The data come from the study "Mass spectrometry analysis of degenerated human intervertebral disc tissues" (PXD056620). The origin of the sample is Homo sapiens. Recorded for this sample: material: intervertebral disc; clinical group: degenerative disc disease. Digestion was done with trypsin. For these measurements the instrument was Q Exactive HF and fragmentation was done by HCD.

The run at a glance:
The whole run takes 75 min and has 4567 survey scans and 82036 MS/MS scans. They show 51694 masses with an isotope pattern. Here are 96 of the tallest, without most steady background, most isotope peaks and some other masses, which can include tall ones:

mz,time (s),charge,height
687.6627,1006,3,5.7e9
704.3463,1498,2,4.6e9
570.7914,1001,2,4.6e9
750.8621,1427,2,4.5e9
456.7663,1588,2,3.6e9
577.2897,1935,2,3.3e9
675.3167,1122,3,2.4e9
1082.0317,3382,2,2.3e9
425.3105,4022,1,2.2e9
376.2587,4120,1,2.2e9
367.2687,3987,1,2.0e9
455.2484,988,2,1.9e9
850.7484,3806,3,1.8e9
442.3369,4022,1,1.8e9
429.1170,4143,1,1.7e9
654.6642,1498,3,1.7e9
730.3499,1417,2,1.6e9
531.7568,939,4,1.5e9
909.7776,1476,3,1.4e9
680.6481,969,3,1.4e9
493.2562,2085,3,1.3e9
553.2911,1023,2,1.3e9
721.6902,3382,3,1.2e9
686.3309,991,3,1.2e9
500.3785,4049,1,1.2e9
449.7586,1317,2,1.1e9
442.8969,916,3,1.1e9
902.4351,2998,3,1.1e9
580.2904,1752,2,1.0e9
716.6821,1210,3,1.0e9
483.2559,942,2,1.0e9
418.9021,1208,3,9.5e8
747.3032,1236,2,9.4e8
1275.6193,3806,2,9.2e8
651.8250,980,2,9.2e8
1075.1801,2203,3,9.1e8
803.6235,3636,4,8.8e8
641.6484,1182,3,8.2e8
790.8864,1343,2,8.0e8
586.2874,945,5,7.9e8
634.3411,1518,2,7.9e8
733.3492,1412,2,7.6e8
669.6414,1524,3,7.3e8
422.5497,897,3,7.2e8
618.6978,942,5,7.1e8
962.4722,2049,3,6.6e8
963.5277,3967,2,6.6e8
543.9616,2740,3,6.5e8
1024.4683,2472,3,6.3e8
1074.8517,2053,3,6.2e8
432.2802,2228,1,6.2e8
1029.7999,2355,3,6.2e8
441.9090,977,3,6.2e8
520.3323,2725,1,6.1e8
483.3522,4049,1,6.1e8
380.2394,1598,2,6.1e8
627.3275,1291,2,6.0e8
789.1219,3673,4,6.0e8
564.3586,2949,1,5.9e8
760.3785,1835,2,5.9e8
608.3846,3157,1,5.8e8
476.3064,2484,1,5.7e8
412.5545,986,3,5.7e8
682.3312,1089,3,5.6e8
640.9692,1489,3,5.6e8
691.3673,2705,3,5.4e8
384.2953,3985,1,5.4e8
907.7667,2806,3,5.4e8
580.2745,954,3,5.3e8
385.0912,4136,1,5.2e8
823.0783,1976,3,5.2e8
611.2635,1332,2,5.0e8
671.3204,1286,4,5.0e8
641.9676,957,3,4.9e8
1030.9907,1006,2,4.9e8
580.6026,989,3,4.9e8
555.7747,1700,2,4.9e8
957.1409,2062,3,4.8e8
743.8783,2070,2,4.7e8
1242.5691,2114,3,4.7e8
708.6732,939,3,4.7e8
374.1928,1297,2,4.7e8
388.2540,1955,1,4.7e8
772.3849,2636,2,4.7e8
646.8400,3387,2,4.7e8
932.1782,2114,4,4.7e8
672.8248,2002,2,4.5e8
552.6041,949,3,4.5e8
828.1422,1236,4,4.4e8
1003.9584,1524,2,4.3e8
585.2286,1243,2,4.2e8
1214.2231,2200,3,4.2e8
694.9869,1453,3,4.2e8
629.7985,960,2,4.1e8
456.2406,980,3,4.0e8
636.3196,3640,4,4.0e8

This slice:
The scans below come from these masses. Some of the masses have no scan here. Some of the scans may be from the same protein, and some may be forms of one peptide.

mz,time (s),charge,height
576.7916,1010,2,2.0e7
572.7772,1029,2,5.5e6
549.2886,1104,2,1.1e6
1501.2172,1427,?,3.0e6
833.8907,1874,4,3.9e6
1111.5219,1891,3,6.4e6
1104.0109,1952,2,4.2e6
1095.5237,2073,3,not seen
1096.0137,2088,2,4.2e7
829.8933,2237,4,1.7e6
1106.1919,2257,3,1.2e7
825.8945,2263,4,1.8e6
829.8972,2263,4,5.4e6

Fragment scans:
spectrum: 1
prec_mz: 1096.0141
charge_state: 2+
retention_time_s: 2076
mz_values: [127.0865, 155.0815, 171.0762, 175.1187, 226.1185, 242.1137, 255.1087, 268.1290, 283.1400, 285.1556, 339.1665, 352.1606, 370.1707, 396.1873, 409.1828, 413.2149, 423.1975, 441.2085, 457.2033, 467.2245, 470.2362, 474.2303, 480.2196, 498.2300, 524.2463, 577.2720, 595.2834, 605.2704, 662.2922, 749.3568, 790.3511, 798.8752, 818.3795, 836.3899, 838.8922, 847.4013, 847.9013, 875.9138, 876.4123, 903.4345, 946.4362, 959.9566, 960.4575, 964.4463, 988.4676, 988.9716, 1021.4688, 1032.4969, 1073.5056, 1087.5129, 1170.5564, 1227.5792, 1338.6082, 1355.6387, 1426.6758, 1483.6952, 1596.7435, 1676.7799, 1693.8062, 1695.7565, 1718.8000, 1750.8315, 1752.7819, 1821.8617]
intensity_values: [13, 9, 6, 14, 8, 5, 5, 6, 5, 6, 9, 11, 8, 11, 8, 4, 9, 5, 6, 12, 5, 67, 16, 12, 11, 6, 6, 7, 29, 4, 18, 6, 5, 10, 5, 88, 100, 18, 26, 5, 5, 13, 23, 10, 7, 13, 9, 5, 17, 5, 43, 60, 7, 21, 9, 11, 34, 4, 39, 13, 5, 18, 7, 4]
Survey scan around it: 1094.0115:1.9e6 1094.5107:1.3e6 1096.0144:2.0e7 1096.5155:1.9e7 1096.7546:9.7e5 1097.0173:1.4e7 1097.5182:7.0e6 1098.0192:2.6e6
Assigned peaks: 175.1187 is y1 +R, 474.2303 is y4 +P(ox)GE, 605.2704 is y5 +M, 662.2922 is y6 +G, 790.3511 is y7 +Q, 903.4345 is y8 +L, 960.4575 is y9 +G, 1073.5056 is y10 +P(ox), 1170.5564 is y11 +P, 1227.5792 is y12 +G, 1355.6387 is y13 +Q, 1426.6758 is y14 +A, 1483.6952 is y15 +G, 1596.7435 is y16 +P(ox), 798.8752 is y16++, 1693.8062 is y17 +P, 847.4013 is y17++, 1750.8315 is y18 +G, 875.9138 is y18++, 1821.8617 is y19 +A, 959.9566 is y20++ +P, 988.4676 is y21++ +G, 370.1707 is b5, 441.2085 is b6 +A, 498.2300 is b7 +G, 595.2834 is b8 +P, 836.3899 is b11 +P(ox)GA, 964.4463 is b12 +Q, 1021.4688 is b13 +G, 457.2033 is y4-NH3, 1338.6082 is y13-NH3, 1676.7799 is y17-NH3, 838.8922 is y17-NH3++, 255.1087 is b4-H2O, 352.1606 is b5-H2O, 423.1975 is b6-H2O, 480.2196 is b7-H2O, 577.2720 is b8-H2O, 818.3795 is b11-H2O, 946.4362 is b12-H2O, 413.2149 is a6, 470.2362 is a7, 127.0865 is internal-GP-CO, 155.0815 is internal-GP, 171.0762 is internal-P(ox)G, 226.1185 is internal-GPA, 242.1137 is internal-SGP, 268.1290 is internal-GPP(ox), 283.1400 is internal-QGP, 339.1665 is internal-AGPP(ox), 396.1873 is internal-QGPP(ox), 467.2245 is internal-PP(ox)GAQ, 524.2463 is internal-PP(ox)GAQG, 847.9013 is y17++ 13C, 876.4123 is y18++ 13C, 988.9716 is y21++ 13C
Proposed peptide: GASGPAGPP(ox)GAQGPP(ox)GLQGMP(ox)GER, 75%
From: Collagen alpha-1(II) chain (COL2A1, P02458), if the peptide is right

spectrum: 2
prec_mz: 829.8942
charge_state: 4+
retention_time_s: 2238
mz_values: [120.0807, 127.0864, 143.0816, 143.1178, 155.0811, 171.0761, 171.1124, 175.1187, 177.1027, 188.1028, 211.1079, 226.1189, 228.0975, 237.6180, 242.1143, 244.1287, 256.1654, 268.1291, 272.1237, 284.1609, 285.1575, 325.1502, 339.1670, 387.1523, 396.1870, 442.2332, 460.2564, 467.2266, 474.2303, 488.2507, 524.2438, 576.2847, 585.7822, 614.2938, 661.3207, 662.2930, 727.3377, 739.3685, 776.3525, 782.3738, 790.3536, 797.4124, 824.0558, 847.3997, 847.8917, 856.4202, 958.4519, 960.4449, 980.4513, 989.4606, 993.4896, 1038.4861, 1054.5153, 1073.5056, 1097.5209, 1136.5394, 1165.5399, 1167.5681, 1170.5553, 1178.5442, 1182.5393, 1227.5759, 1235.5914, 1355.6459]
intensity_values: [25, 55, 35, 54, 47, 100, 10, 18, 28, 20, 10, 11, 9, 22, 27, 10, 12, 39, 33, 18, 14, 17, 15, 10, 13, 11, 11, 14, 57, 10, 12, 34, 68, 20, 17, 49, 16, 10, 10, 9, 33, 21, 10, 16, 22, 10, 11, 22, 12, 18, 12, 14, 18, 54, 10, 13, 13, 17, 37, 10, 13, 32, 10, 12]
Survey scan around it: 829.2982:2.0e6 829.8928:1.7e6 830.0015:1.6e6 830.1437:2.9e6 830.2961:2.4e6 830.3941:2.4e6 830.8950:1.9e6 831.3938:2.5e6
Assigned peaks: 175.1187 is y1 +R, 474.2303 is y4 +P(ox)GE, 237.6180 is y4++, 662.2930 is y6 +GM, 790.3536 is y7 +Q, 960.4449 is y9 +GL, 1073.5056 is y10 +P(ox), 1170.5553 is y11 +P, 585.7822 is y11++, 1227.5759 is y12 +G, 614.2938 is y12++, 1355.6459 is y13 +Q, 847.3997 is y17++, 171.1124 is b2 +GL, 284.1609 is b3 +P(ox), 442.2332 is b5 +GT, 1167.5681 is b13, 143.1178 is a2, 256.1654 is a3, 226.1189 is internal-AGP, 242.1143 is internal-GP(ox)A, 268.1291 is internal-GPP(ox), 272.1237 is internal-P(ox)GT, 325.1502 is internal-GPP(ox)G, 339.1670 is internal-P(ox)AGP, 387.1523 is internal-P(ox)GTD, 396.1870 is internal-QGPP(ox), 467.2266 is internal-PP(ox)GAQ, 524.2438 is internal-PP(ox)GAQG
Proposed peptide: GLP(ox)GTP(ox)GTDGPKGASGP(ox)AGPP(ox)GAQGPP(ox)GLQGMP(ox)GER, 25% or GLP(ox)GTP(ox)GTDGP(ox)KGASGPAGPP(ox)GAQGPP(ox)GLQGMP(ox)GER, 10%
From: Collagen alpha-1(II) chain (COL2A1, P02458), if the peptide is right

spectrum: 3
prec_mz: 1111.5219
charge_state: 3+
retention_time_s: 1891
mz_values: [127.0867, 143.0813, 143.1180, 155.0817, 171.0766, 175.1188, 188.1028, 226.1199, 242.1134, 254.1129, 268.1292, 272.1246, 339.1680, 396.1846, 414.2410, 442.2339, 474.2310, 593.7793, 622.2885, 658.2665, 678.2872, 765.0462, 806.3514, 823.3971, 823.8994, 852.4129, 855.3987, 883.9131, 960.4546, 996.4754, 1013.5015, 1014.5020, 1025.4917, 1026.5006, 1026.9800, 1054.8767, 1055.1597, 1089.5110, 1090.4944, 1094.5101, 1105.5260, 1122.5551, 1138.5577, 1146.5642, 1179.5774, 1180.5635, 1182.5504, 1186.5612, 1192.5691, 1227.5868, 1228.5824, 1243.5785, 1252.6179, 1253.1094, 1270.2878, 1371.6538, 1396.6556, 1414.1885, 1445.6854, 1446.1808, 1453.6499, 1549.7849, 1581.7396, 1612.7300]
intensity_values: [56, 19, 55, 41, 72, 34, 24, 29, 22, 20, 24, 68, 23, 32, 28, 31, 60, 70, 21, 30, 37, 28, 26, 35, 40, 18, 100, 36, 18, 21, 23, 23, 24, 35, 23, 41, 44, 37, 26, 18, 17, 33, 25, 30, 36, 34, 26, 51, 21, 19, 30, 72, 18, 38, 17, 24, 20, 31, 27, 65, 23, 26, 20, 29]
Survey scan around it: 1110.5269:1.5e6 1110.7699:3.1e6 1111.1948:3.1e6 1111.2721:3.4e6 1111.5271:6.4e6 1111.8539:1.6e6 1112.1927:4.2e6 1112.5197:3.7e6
Assigned peaks: 175.1188 is y1 +R, 474.2310 is y4 +P(ox)GE, 678.2872 is y6 +GM(ox), 806.3514 is y7 +Q, 1089.5110 is y10 +P(ox)GL, 1186.5612 is y11 +P, 593.7793 is y11++, 1243.5785 is y12 +G, 622.2885 is y12++, 1371.6538 is y13 +Q, 1612.7300 is y16 +P(ox)GA, 855.3987 is y17++ +P, 883.9131 is y18++ +G, 996.4754 is y21++ +GPA, 1253.1094 is y27++, 1446.1808 is y31++, 1581.7396 is y34++ +P(ox)GT, 442.2339 is b5, 1122.5551 is b26++, 1179.5774 is y12-CH4SO, 852.4129 is b20-NH3++, 143.1180 is a2, 1105.5260 is precursor-H2O+++, 127.0867 is internal-GP-CO, 143.0813 is internal-P(ox)G-CO, 155.0817 is internal-GP, 171.0766 is internal-P(ox)G, 226.1199 is internal-GPA, 242.1134 is internal-SGP, 254.1129 is internal-P(ox)GT-H2O, 268.1292 is internal-GPP(ox), 272.1246 is internal-P(ox)GT, 339.1680 is internal-AGPP(ox)
Proposed peptide: GLP(ox)GTP(ox)GTDGP(ox)KGASGPAGPP(ox)GAQGPP(ox)GLQGM(ox)P(ox)GER, 25% or GLP(ox)GTP(ox)GTDGPKGASGP(ox)AGPP(ox)GAQGPP(ox)GLQGM(ox)P(ox)GER, 10%
From: Collagen alpha-1(II) chain (COL2A1, P02458), if the peptide is right

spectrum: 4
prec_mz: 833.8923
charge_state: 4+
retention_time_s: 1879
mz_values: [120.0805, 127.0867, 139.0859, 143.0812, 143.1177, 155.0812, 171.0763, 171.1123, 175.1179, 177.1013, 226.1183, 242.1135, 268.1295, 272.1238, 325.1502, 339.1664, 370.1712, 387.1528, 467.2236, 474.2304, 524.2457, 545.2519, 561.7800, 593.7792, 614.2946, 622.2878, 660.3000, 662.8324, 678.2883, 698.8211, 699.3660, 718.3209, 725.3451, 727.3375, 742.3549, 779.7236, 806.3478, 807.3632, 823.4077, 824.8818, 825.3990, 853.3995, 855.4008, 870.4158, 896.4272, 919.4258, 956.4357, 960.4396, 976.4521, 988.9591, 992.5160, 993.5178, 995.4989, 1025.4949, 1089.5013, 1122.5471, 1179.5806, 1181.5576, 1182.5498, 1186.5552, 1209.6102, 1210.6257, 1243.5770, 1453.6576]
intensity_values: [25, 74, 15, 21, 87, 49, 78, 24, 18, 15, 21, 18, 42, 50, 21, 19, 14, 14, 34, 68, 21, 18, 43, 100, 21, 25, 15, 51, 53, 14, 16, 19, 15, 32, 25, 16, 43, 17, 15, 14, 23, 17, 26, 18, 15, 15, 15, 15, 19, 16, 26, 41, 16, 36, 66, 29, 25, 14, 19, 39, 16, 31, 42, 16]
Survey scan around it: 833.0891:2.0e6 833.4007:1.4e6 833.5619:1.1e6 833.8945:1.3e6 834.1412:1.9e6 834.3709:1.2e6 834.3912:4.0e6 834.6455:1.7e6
Assigned peaks: 175.1179 is y1 +R, 474.2304 is y4 +P(ox)GE, 678.2883 is y6 +GM(ox), 806.3478 is y7 +Q, 919.4258 is y8 +L, 976.4521 is y9 +G, 1089.5013 is y10 +P(ox), 545.2519 is y10++, 1186.5552 is y11 +P, 593.7792 is y11++, 1243.5770 is y12 +G, 622.2878 is y12++, 855.4008 is y17++, 171.1123 is b2 +GL, 1025.4949 is y10-CH4SO, 1122.5471 is y11-CH4SO, 561.7800 is y11-CH4SO++, 1179.5806 is y12-CH4SO, 143.1177 is a2, 226.1183 is internal-GPA, 242.1135 is internal-SGP, 268.1295 is internal-GPP(ox), 272.1238 is internal-P(ox)GT, 325.1502 is internal-GPP(ox)G, 339.1664 is internal-AGPP(ox), 370.1712 is internal-P(ox)GAQ, 387.1528 is internal-P(ox)GTD, 467.2236 is internal-PP(ox)GAQ, 524.2457 is internal-PP(ox)GAQG
Proposed peptide: GLP(ox)GTP(ox)GTDGP(ox)KGASGPAGPP(ox)GAQGPP(ox)GLQGM(ox)P(ox)GER, 15% or GLP(ox)GTP(ox)GTDGPKGASGP(ox)AGPP(ox)GAQGPP(ox)GLQGM(ox)P(ox)GER, 15%
From: Collagen alpha-1(II) chain (COL2A1, P02458), if the peptide is right

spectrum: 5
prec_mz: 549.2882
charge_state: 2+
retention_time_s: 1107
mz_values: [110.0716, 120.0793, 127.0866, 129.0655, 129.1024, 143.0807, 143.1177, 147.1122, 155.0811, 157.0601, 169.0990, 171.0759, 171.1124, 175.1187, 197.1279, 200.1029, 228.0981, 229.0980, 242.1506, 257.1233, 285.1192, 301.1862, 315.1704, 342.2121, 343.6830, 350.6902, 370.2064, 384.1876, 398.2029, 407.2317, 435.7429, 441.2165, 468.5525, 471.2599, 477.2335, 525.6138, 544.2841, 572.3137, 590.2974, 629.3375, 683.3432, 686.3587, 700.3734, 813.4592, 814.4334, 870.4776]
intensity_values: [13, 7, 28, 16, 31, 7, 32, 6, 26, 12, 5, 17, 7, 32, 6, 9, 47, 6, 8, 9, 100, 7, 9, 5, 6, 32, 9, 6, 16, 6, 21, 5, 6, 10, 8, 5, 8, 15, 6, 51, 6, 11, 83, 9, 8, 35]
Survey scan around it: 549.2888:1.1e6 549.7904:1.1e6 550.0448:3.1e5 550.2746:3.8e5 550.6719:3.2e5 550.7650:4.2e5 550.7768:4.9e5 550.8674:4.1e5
Assigned peaks: 175.1187 is y1 +R, 572.3137 is y5, 629.3375 is y6 +G, 315.1704 is y6++, 700.3734 is y7 +A, 350.6902 is y7++, 813.4592 is y8 +I, 407.2317 is y8++, 870.4776 is y9 +G, 435.7429 is y9++, 471.2599 is y10++ +A, 157.0601 is b2 +(fo)-GA, 228.0981 is b3 +A, 285.1192 is b4 +G, 398.2029 is b5 +I, 683.3432 is y7-NH3, 129.0655 is a2, 200.1029 is a3, 257.1233 is a4, 370.2064 is a5, 127.0866 is internal-GP-CO, 143.0807 is internal-AA, 143.1177 is internal-GI-CO, 155.0811 is internal-GP, 171.1124 is internal-GI, 242.1506 is internal-AGI
Proposed peptide: (fo)-GAAGIAGPKGDR, 90%
From: Collagen alpha-1(II) chain (COL2A1, P02458)

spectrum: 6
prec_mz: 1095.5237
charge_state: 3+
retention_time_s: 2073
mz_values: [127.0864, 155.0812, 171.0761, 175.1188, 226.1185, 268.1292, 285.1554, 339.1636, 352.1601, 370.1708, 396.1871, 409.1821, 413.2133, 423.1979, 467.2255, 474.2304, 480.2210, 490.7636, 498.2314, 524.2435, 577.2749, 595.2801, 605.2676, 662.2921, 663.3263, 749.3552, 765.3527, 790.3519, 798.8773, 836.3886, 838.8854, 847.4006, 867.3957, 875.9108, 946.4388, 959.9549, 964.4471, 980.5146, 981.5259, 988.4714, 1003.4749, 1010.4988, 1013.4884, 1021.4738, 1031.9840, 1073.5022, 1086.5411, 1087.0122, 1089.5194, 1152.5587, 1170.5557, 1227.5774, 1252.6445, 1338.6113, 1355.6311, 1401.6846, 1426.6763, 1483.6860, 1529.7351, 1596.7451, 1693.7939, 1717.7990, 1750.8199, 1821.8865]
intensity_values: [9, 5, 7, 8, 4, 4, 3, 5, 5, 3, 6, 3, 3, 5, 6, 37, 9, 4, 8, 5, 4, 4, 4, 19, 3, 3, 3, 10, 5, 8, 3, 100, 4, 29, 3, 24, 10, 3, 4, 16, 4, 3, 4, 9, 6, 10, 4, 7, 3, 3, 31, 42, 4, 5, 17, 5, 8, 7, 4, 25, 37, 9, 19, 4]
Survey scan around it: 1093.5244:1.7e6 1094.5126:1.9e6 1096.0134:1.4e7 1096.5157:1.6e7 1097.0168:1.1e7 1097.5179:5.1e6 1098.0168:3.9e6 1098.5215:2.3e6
Assigned peaks: 175.1188 is y1 +R, 474.2304 is y4 +P(ox)GE, 605.2676 is y5 +M, 662.2921 is y6 +G, 790.3519 is y7 +Q, 1073.5022 is y10 +P(ox)GL, 1170.5557 is y11 +P, 1227.5774 is y12 +G, 1355.6311 is y13 +Q, 1426.6763 is y14 +A, 1483.6860 is y15 +G, 1596.7451 is y16 +P(ox), 798.8773 is y16++, 1693.7939 is y17 +P, 847.4006 is y17++, 1750.8199 is y18 +G, 875.9108 is y18++, 959.9549 is y20++ +PA, 988.4714 is y21++ +G, 1031.9840 is y22++ +S, 1152.5587 is y11-H2O, 577.2749 is y11-NH3++, 1338.6113 is y13-NH3, 838.8854 is y17-NH3++, 867.3957 is y18-NH3++, 1087.0122 is y24-H2O++, 1089.5194 is precursor-H2O+++, 127.0864 is internal-PG-CO, 155.0812 is internal-PG, 171.0761 is internal-P(ox)G, 226.1185 is internal-GPA, 268.1292 is internal-GPP(ox), 339.1636 is internal-AGPP(ox), 370.1708 is internal-P(ox)GAQ, 396.1871 is internal-QGPP(ox), 467.2255 is internal-PP(ox)GAQ, 524.2435 is internal-PP(ox)GAQG
Proposed peptide: GLP(ox)GTPGTDGPKGASGPAGPP(ox)GAQGPP(ox)GLQGMP(ox)GER, 25% or GLPGTP(ox)GTDGPKGASGPAGPP(ox)GAQGPP(ox)GLQGMP(ox)GER, 25%
From: Collagen alpha-1(II) chain (COL2A1, P02458), if the peptide is right

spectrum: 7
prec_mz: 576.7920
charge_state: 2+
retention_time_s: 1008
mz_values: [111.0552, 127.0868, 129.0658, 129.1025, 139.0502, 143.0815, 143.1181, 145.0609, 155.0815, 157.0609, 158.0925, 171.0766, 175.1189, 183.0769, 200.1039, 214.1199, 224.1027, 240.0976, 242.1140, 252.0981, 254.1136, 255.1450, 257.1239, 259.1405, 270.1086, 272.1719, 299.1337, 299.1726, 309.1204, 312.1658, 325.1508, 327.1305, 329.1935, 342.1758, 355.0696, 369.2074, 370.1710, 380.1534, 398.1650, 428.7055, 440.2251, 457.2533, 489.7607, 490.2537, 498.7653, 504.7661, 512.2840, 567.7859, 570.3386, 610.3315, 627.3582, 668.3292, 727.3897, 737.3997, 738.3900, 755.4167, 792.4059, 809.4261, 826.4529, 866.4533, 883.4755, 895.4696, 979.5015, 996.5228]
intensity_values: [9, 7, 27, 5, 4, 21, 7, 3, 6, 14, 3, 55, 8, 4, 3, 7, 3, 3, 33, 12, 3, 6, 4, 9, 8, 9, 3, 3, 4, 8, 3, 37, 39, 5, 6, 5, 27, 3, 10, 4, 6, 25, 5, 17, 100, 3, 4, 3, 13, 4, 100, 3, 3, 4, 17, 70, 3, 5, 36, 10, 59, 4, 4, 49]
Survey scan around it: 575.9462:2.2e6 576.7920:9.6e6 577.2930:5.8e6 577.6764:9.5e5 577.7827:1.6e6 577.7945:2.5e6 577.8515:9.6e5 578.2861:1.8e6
Assigned peaks: 175.1189 is y1 +R, 272.1719 is y2 +P, 329.1935 is y3 +G, 457.2533 is y4 +Q, 570.3386 is y5 +L, 627.3582 is y6 +G, 755.4167 is y7 +Q, 826.4529 is y8 +A, 883.4755 is y9 +G, 270.1086 is b3 +(fo)-GSP, 327.1305 is b4 +G, 398.1650 is b5 +A, 158.0925 is y1-NH3, 255.1450 is y2-NH3, 312.1658 is y3-NH3, 440.2251 is y4-NH3, 610.3315 is y6-NH3, 738.3900 is y7-NH3, 809.4261 is y8-NH3, 866.4533 is y9-NH3, 252.0981 is b3-H2O, 309.1204 is b4-H2O, 380.1534 is b5-H2O, 145.0609 is a2, 242.1140 is a3, 299.1337 is a4, 370.1710 is a5, 567.7859 is precursor-H2O++, 127.0868 is internal-PG-CO, 129.0658 is internal-GA, 155.0815 is internal-PG, 200.1039 is internal-AQ, 257.1239 is internal-GAQ, 299.1726 is internal-QGL
Proposed peptide: (fo)-GSPGAQGLQGPR, 45%
From: Collagen alpha-1(II) chain (COL2A1, P02458), if the peptide is right

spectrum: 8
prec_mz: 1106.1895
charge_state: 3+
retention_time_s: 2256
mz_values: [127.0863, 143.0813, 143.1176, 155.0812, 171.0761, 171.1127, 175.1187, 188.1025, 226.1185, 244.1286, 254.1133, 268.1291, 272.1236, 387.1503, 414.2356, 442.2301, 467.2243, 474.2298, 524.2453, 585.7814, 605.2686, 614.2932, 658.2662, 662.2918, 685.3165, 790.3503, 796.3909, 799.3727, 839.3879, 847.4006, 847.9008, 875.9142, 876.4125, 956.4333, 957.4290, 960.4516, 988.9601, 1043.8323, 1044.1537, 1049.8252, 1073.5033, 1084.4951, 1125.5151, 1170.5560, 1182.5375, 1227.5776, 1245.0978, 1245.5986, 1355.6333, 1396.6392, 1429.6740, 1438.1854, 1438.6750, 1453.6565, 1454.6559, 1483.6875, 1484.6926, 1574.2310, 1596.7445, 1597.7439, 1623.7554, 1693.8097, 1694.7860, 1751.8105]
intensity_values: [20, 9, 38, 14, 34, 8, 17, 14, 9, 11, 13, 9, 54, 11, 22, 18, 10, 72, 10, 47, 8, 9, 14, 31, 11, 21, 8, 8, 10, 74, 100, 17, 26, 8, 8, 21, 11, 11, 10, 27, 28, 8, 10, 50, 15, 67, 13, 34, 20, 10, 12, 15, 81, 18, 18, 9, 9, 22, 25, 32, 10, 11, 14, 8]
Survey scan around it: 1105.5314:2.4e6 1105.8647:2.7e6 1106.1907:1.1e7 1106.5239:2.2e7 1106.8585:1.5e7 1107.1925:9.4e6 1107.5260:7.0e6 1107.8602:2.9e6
Assigned peaks: 175.1187 is y1 +R, 474.2298 is y4 +P(ox)GE, 605.2686 is y5 +M, 662.2918 is y6 +G, 790.3503 is y7 +Q, 960.4516 is y9 +GL, 1073.5033 is y10 +P(ox), 1170.5560 is y11 +P, 585.7814 is y11++, 1227.5776 is y12 +G, 614.2932 is y12++, 1355.6333 is y13 +Q, 1483.6875 is y15 +GA, 1596.7445 is y16 +P(ox), 1693.8097 is y17 +P, 847.4006 is y17++, 875.9142 is y18++ +G, 1245.0978 is y27++, 171.1127 is b2 +GL, 442.2301 is b5 +P(ox)GT, 1623.7554 is b19, 143.1176 is a2, 414.2356 is a5, 127.0863 is internal-GP-CO, 143.0813 is internal-P(ox)G-CO, 155.0812 is internal-GP, 171.0761 is internal-P(ox)G, 226.1185 is internal-GPA, 254.1133 is internal-P(ox)GT-H2O, 268.1291 is internal-GPP(ox), 272.1236 is internal-P(ox)GT, 387.1503 is internal-P(ox)GTD, 467.2243 is internal-PP(ox)GAQ, 524.2453 is internal-PP(ox)GAQG, 847.9008 is y17++ 13C, 876.4125 is y18++ 13C, 1245.5986 is y27++ 13C, 1484.6926 is y15 13C, 1597.7439 is y16 13C
Proposed peptide: GLP(ox)GTP(ox)GTDGP(ox)KGASGPAGPP(ox)GAQGPP(ox)GLQGMP(ox)GER, 20% or GLP(ox)GTP(ox)GTDGPKGASGP(ox)AGPP(ox)GAQGPP(ox)GLQGMP(ox)GER, 20%
From: Collagen alpha-1(II) chain (COL2A1, P02458), if the peptide is right

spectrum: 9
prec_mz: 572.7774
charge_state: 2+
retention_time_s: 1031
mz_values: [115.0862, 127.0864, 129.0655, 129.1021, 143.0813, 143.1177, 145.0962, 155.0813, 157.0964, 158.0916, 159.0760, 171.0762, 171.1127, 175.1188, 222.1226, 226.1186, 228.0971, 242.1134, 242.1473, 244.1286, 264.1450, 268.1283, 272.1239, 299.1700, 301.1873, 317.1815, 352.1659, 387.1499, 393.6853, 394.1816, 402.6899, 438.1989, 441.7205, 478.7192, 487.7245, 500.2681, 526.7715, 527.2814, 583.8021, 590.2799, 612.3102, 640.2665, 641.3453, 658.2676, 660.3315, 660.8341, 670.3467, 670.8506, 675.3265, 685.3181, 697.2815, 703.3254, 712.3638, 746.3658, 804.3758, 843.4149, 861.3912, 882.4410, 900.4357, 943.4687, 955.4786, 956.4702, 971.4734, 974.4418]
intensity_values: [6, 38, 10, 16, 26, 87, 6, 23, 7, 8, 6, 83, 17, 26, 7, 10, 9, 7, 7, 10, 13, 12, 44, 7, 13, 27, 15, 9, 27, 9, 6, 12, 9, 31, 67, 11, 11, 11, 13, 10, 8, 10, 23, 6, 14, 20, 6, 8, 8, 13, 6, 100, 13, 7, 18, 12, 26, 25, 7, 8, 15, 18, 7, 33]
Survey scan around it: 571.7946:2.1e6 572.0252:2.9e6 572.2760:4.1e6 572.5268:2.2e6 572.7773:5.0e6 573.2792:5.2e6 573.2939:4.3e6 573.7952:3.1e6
Assigned peaks: 317.1815 is y3 +GP(ox)K, 590.2799 is y6 +GTD, 703.3254 is y7 +P(ox), 352.1659 is y7++, 804.3758 is y8 +T, 402.6899 is y8++, 861.3912 is y9 +G, 974.4418 is y10 +P(ox), 487.7245 is y10++, 171.1127 is b2 +GL, 129.1021 is y1-H2O, 242.1473 is y2-H2O, 299.1700 is y3-H2O, 685.3181 is y7-H2O, 393.6853 is y8-H2O++, 478.7192 is y10-H2O++, 143.1177 is a2, 143.0813 is internal-P(ox)G-CO, 159.0760 is internal-GT, 171.0762 is internal-P(ox)G, 272.1239 is internal-P(ox)GT, 387.1499 is internal-P(ox)GTD
Proposed peptide: GLP(ox)GTP(ox)GTDGP(ox)K, 75%
From: Collagen alpha-1(II) chain (COL2A1, P02458), if the peptide is right

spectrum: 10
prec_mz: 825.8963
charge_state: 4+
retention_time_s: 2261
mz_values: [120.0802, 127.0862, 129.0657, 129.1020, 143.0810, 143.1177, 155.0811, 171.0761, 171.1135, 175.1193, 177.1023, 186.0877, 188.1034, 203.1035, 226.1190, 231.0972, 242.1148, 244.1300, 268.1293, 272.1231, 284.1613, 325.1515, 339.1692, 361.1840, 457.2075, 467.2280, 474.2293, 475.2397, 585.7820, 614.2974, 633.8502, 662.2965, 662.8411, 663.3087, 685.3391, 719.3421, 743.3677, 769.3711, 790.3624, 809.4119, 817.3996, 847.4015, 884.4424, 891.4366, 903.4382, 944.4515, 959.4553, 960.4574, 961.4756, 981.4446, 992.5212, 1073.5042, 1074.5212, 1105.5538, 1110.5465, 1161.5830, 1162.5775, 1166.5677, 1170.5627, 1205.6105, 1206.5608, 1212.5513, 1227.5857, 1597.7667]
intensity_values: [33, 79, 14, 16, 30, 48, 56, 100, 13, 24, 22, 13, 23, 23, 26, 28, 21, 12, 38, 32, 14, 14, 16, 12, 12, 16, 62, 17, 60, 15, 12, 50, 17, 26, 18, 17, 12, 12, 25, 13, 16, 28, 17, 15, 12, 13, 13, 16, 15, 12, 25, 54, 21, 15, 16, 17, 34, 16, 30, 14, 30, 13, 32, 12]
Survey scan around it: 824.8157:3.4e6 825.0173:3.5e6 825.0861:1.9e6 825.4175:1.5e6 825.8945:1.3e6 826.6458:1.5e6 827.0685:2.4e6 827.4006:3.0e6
Assigned peaks: 175.1193 is y1 +R, 361.1840 is y3 +GE, 474.2293 is y4 +P(ox), 662.2965 is y6 +GM, 790.3624 is y7 +Q, 903.4382 is y8 +L, 960.4574 is y9 +G, 1073.5042 is y10 +P(ox), 1170.5627 is y11 +P, 585.7820 is y11++, 1227.5857 is y12 +G, 614.2974 is y12++, 847.4015 is y17++, 171.1135 is b2 +GL, 284.1613 is b3 +P(ox), 1110.5465 is b12, 457.2075 is y4-NH3, 143.1177 is a2, 226.1190 is internal-GPA, 242.1148 is internal-SGP, 268.1293 is internal-GPP(ox), 272.1231 is internal-P(ox)GT, 325.1515 is internal-GPP(ox)G, 339.1692 is internal-AGPP(ox), 467.2280 is internal-PP(ox)GAQ
Proposed peptide: GLP(ox)GTP(ox)GTDGPKGASGPAGPP(ox)GAQGPP(ox)GLQGMP(ox)GER, 25%
From: Collagen alpha-1(II) chain (COL2A1, P02458), if the peptide is right

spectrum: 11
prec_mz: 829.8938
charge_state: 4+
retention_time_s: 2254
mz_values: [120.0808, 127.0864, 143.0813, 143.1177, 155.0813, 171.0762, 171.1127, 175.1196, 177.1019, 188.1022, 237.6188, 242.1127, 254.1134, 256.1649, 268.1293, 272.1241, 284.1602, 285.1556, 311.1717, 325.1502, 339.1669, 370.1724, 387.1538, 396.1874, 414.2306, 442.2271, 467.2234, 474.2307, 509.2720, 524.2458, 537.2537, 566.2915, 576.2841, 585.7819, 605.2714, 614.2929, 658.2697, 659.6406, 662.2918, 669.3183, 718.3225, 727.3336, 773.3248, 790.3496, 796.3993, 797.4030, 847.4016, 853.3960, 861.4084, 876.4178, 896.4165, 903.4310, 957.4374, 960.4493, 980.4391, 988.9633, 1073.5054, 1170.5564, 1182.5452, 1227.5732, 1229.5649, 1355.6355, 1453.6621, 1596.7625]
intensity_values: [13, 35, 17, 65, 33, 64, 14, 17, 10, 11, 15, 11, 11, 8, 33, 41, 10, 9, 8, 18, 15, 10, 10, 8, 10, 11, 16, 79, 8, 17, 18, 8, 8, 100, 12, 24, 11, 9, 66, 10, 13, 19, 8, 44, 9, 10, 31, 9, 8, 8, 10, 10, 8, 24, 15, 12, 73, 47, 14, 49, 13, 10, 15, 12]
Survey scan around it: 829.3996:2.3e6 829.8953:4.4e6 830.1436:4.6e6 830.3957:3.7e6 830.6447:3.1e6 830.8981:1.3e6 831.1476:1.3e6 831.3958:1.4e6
Assigned peaks: 175.1196 is y1 +R, 474.2307 is y4 +P(ox)GE, 237.6188 is y4++, 605.2714 is y5 +M, 662.2918 is y6 +G, 790.3496 is y7 +Q, 903.4310 is y8 +L, 960.4493 is y9 +G, 1073.5054 is y10 +P(ox), 537.2537 is y10++, 1170.5564 is y11 +P, 585.7819 is y11++, 1227.5732 is y12 +G, 614.2929 is y12++, 1355.6355 is y13 +Q, 847.4016 is y17++, 171.1127 is b2 +GL, 284.1602 is b3 +P(ox), 442.2271 is b5 +GT, 773.3248 is y7-NH3, 669.3183 is y13-H2O++, 980.4391 is b11-H2O, 143.1177 is a2, 256.1649 is a3, 127.0864 is internal-GP-CO, 143.0813 is internal-P(ox)G-CO, 155.0813 is internal-GP, 171.0762 is internal-P(ox)G, 242.1127 is internal-SGP, 254.1134 is internal-P(ox)GT-H2O, 268.1293 is internal-GPP(ox), 272.1241 is internal-P(ox)GT, 325.1502 is internal-GPP(ox)G, 339.1669 is internal-AGPP(ox), 370.1724 is internal-P(ox)GAQ, 387.1538 is internal-P(ox)GTD, 396.1874 is internal-QGPP(ox), 467.2234 is internal-PP(ox)GAQ, 509.2720 is internal-PP(ox)GLQ, 524.2458 is internal-PP(ox)GAQG, 566.2915 is internal-PP(ox)GLQG
Proposed peptide: GLP(ox)GTP(ox)GTDGP(ox)KGASGPAGPP(ox)GAQGPP(ox)GLQGMP(ox)GER, 20% or GLP(ox)GTP(ox)GTDGPKGASGP(ox)AGPP(ox)GAQGPP(ox)GLQGMP(ox)GER, 20%
From: Collagen alpha-1(II) chain (COL2A1, P02458), if the peptide is right

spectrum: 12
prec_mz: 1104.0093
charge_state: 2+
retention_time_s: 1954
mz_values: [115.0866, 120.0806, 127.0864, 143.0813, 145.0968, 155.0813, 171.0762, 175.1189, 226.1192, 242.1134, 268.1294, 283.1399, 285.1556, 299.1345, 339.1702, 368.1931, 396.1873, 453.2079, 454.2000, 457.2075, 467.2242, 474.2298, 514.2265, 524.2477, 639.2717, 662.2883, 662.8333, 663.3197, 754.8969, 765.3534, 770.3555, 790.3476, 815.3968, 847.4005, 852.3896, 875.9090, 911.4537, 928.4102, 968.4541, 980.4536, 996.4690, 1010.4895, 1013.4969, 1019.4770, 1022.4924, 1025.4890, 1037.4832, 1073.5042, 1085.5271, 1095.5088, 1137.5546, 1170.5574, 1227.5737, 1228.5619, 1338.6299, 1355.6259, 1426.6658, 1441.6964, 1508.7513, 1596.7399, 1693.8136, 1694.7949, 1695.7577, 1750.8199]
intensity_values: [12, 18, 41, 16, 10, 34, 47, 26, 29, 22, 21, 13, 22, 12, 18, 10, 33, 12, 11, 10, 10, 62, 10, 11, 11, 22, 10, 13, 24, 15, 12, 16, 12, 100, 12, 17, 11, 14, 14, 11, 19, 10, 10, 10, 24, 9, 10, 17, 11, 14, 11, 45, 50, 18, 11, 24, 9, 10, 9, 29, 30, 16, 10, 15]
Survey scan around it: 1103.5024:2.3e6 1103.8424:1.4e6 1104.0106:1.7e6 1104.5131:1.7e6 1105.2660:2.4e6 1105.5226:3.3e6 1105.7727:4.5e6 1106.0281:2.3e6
Assigned peaks: 175.1189 is y1 +R, 474.2298 is y4 +P(ox)GE, 662.2883 is y6 +GM, 790.3476 is y7 +Q, 1073.5042 is y10 +P(ox)GL, 1170.5574 is y11 +P, 1227.5737 is y12 +G, 1355.6259 is y13 +Q, 1426.6658 is y14 +A, 1596.7399 is y16 +P(ox)G, 1693.8136 is y17 +P, 847.4005 is y17++, 1750.8199 is y18 +G, 875.9090 is y18++, 996.4690 is y21++ +GP(ox)A, 457.2075 is b6, 514.2265 is b7 +G, 852.3896 is b11, 980.4536 is b12 +Q, 1037.4832 is b13 +G, 1338.6299 is y13-NH3, 1095.5088 is precursor-NH3++, 127.0864 is internal-GP-CO, 143.0813 is internal-GP(ox)-CO, 155.0813 is internal-GP, 171.0762 is internal-GP(ox), 226.1192 is internal-AGP, 242.1134 is internal-GP(ox)A, 268.1294 is internal-GPP(ox), 283.1399 is internal-QGP, 299.1345 is internal-GP(ox)AG, 396.1873 is internal-QGPP(ox), 467.2242 is internal-PP(ox)GAQ, 524.2477 is internal-PP(ox)GAQG
Proposed peptide: GASGP(ox)AGPP(ox)GAQGPP(ox)GLQGMP(ox)GER, 70%
From: Collagen alpha-1(II) chain (COL2A1, P02458), if the peptide is right

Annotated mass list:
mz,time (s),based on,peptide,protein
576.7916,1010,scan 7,(fo)-GSPGAQGLQGPR (only a guess),"COL2A1, if the peptide is right"
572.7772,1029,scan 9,GLP(ox)GTP(ox)GTDGP(ox)K (uncertain),"COL2A1, if the peptide is right"
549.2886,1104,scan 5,(fo)-GAAGIAGPKGDR,COL2A1
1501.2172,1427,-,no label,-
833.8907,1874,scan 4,GLP(ox)GTP(ox)GTDGP(ox)KGASGPAGPP(ox)GAQGPP(ox)GLQGM(ox)P(ox)GER (only a guess),"COL2A1, if the peptide is right"
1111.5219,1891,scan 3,GLP(ox)GTP(ox)GTDGP(ox)KGASGPAGPP(ox)GAQGPP(ox)GLQGM(ox)P(ox)GER (only a guess),"COL2A1, if the peptide is right"
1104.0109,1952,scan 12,GASGP(ox)AGPP(ox)GAQGPP(ox)GLQGMP(ox)GER (uncertain),"COL2A1, if the peptide is right"
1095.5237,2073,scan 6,GLP(ox)GTPGTDGPKGASGPAGPP(ox)GAQGPP(ox)GLQGMP(ox)GER (only a guess),"COL2A1, if the peptide is right"
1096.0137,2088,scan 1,GASGPAGPP(ox)GAQGPP(ox)GLQGMP(ox)GER (uncertain),"COL2A1, if the peptide is right"
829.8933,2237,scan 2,GLP(ox)GTP(ox)GTDGPKGASGP(ox)AGPP(ox)GAQGPP(ox)GLQGMP(ox)GER (only a guess),"COL2A1, if the peptide is right"
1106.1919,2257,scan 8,GLP(ox)GTP(ox)GTDGP(ox)KGASGPAGPP(ox)GAQGPP(ox)GLQGMP(ox)GER (only a guess),"COL2A1, if the peptide is right"
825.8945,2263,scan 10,GLP(ox)GTP(ox)GTDGPKGASGPAGPP(ox)GAQGPP(ox)GLQGMP(ox)GER (only a guess),"COL2A1, if the peptide is right"
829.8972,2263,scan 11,GLP(ox)GTP(ox)GTDGP(ox)KGASGPAGPP(ox)GAQGPP(ox)GLQGMP(ox)GER (only a guess),"COL2A1, if the peptide is right"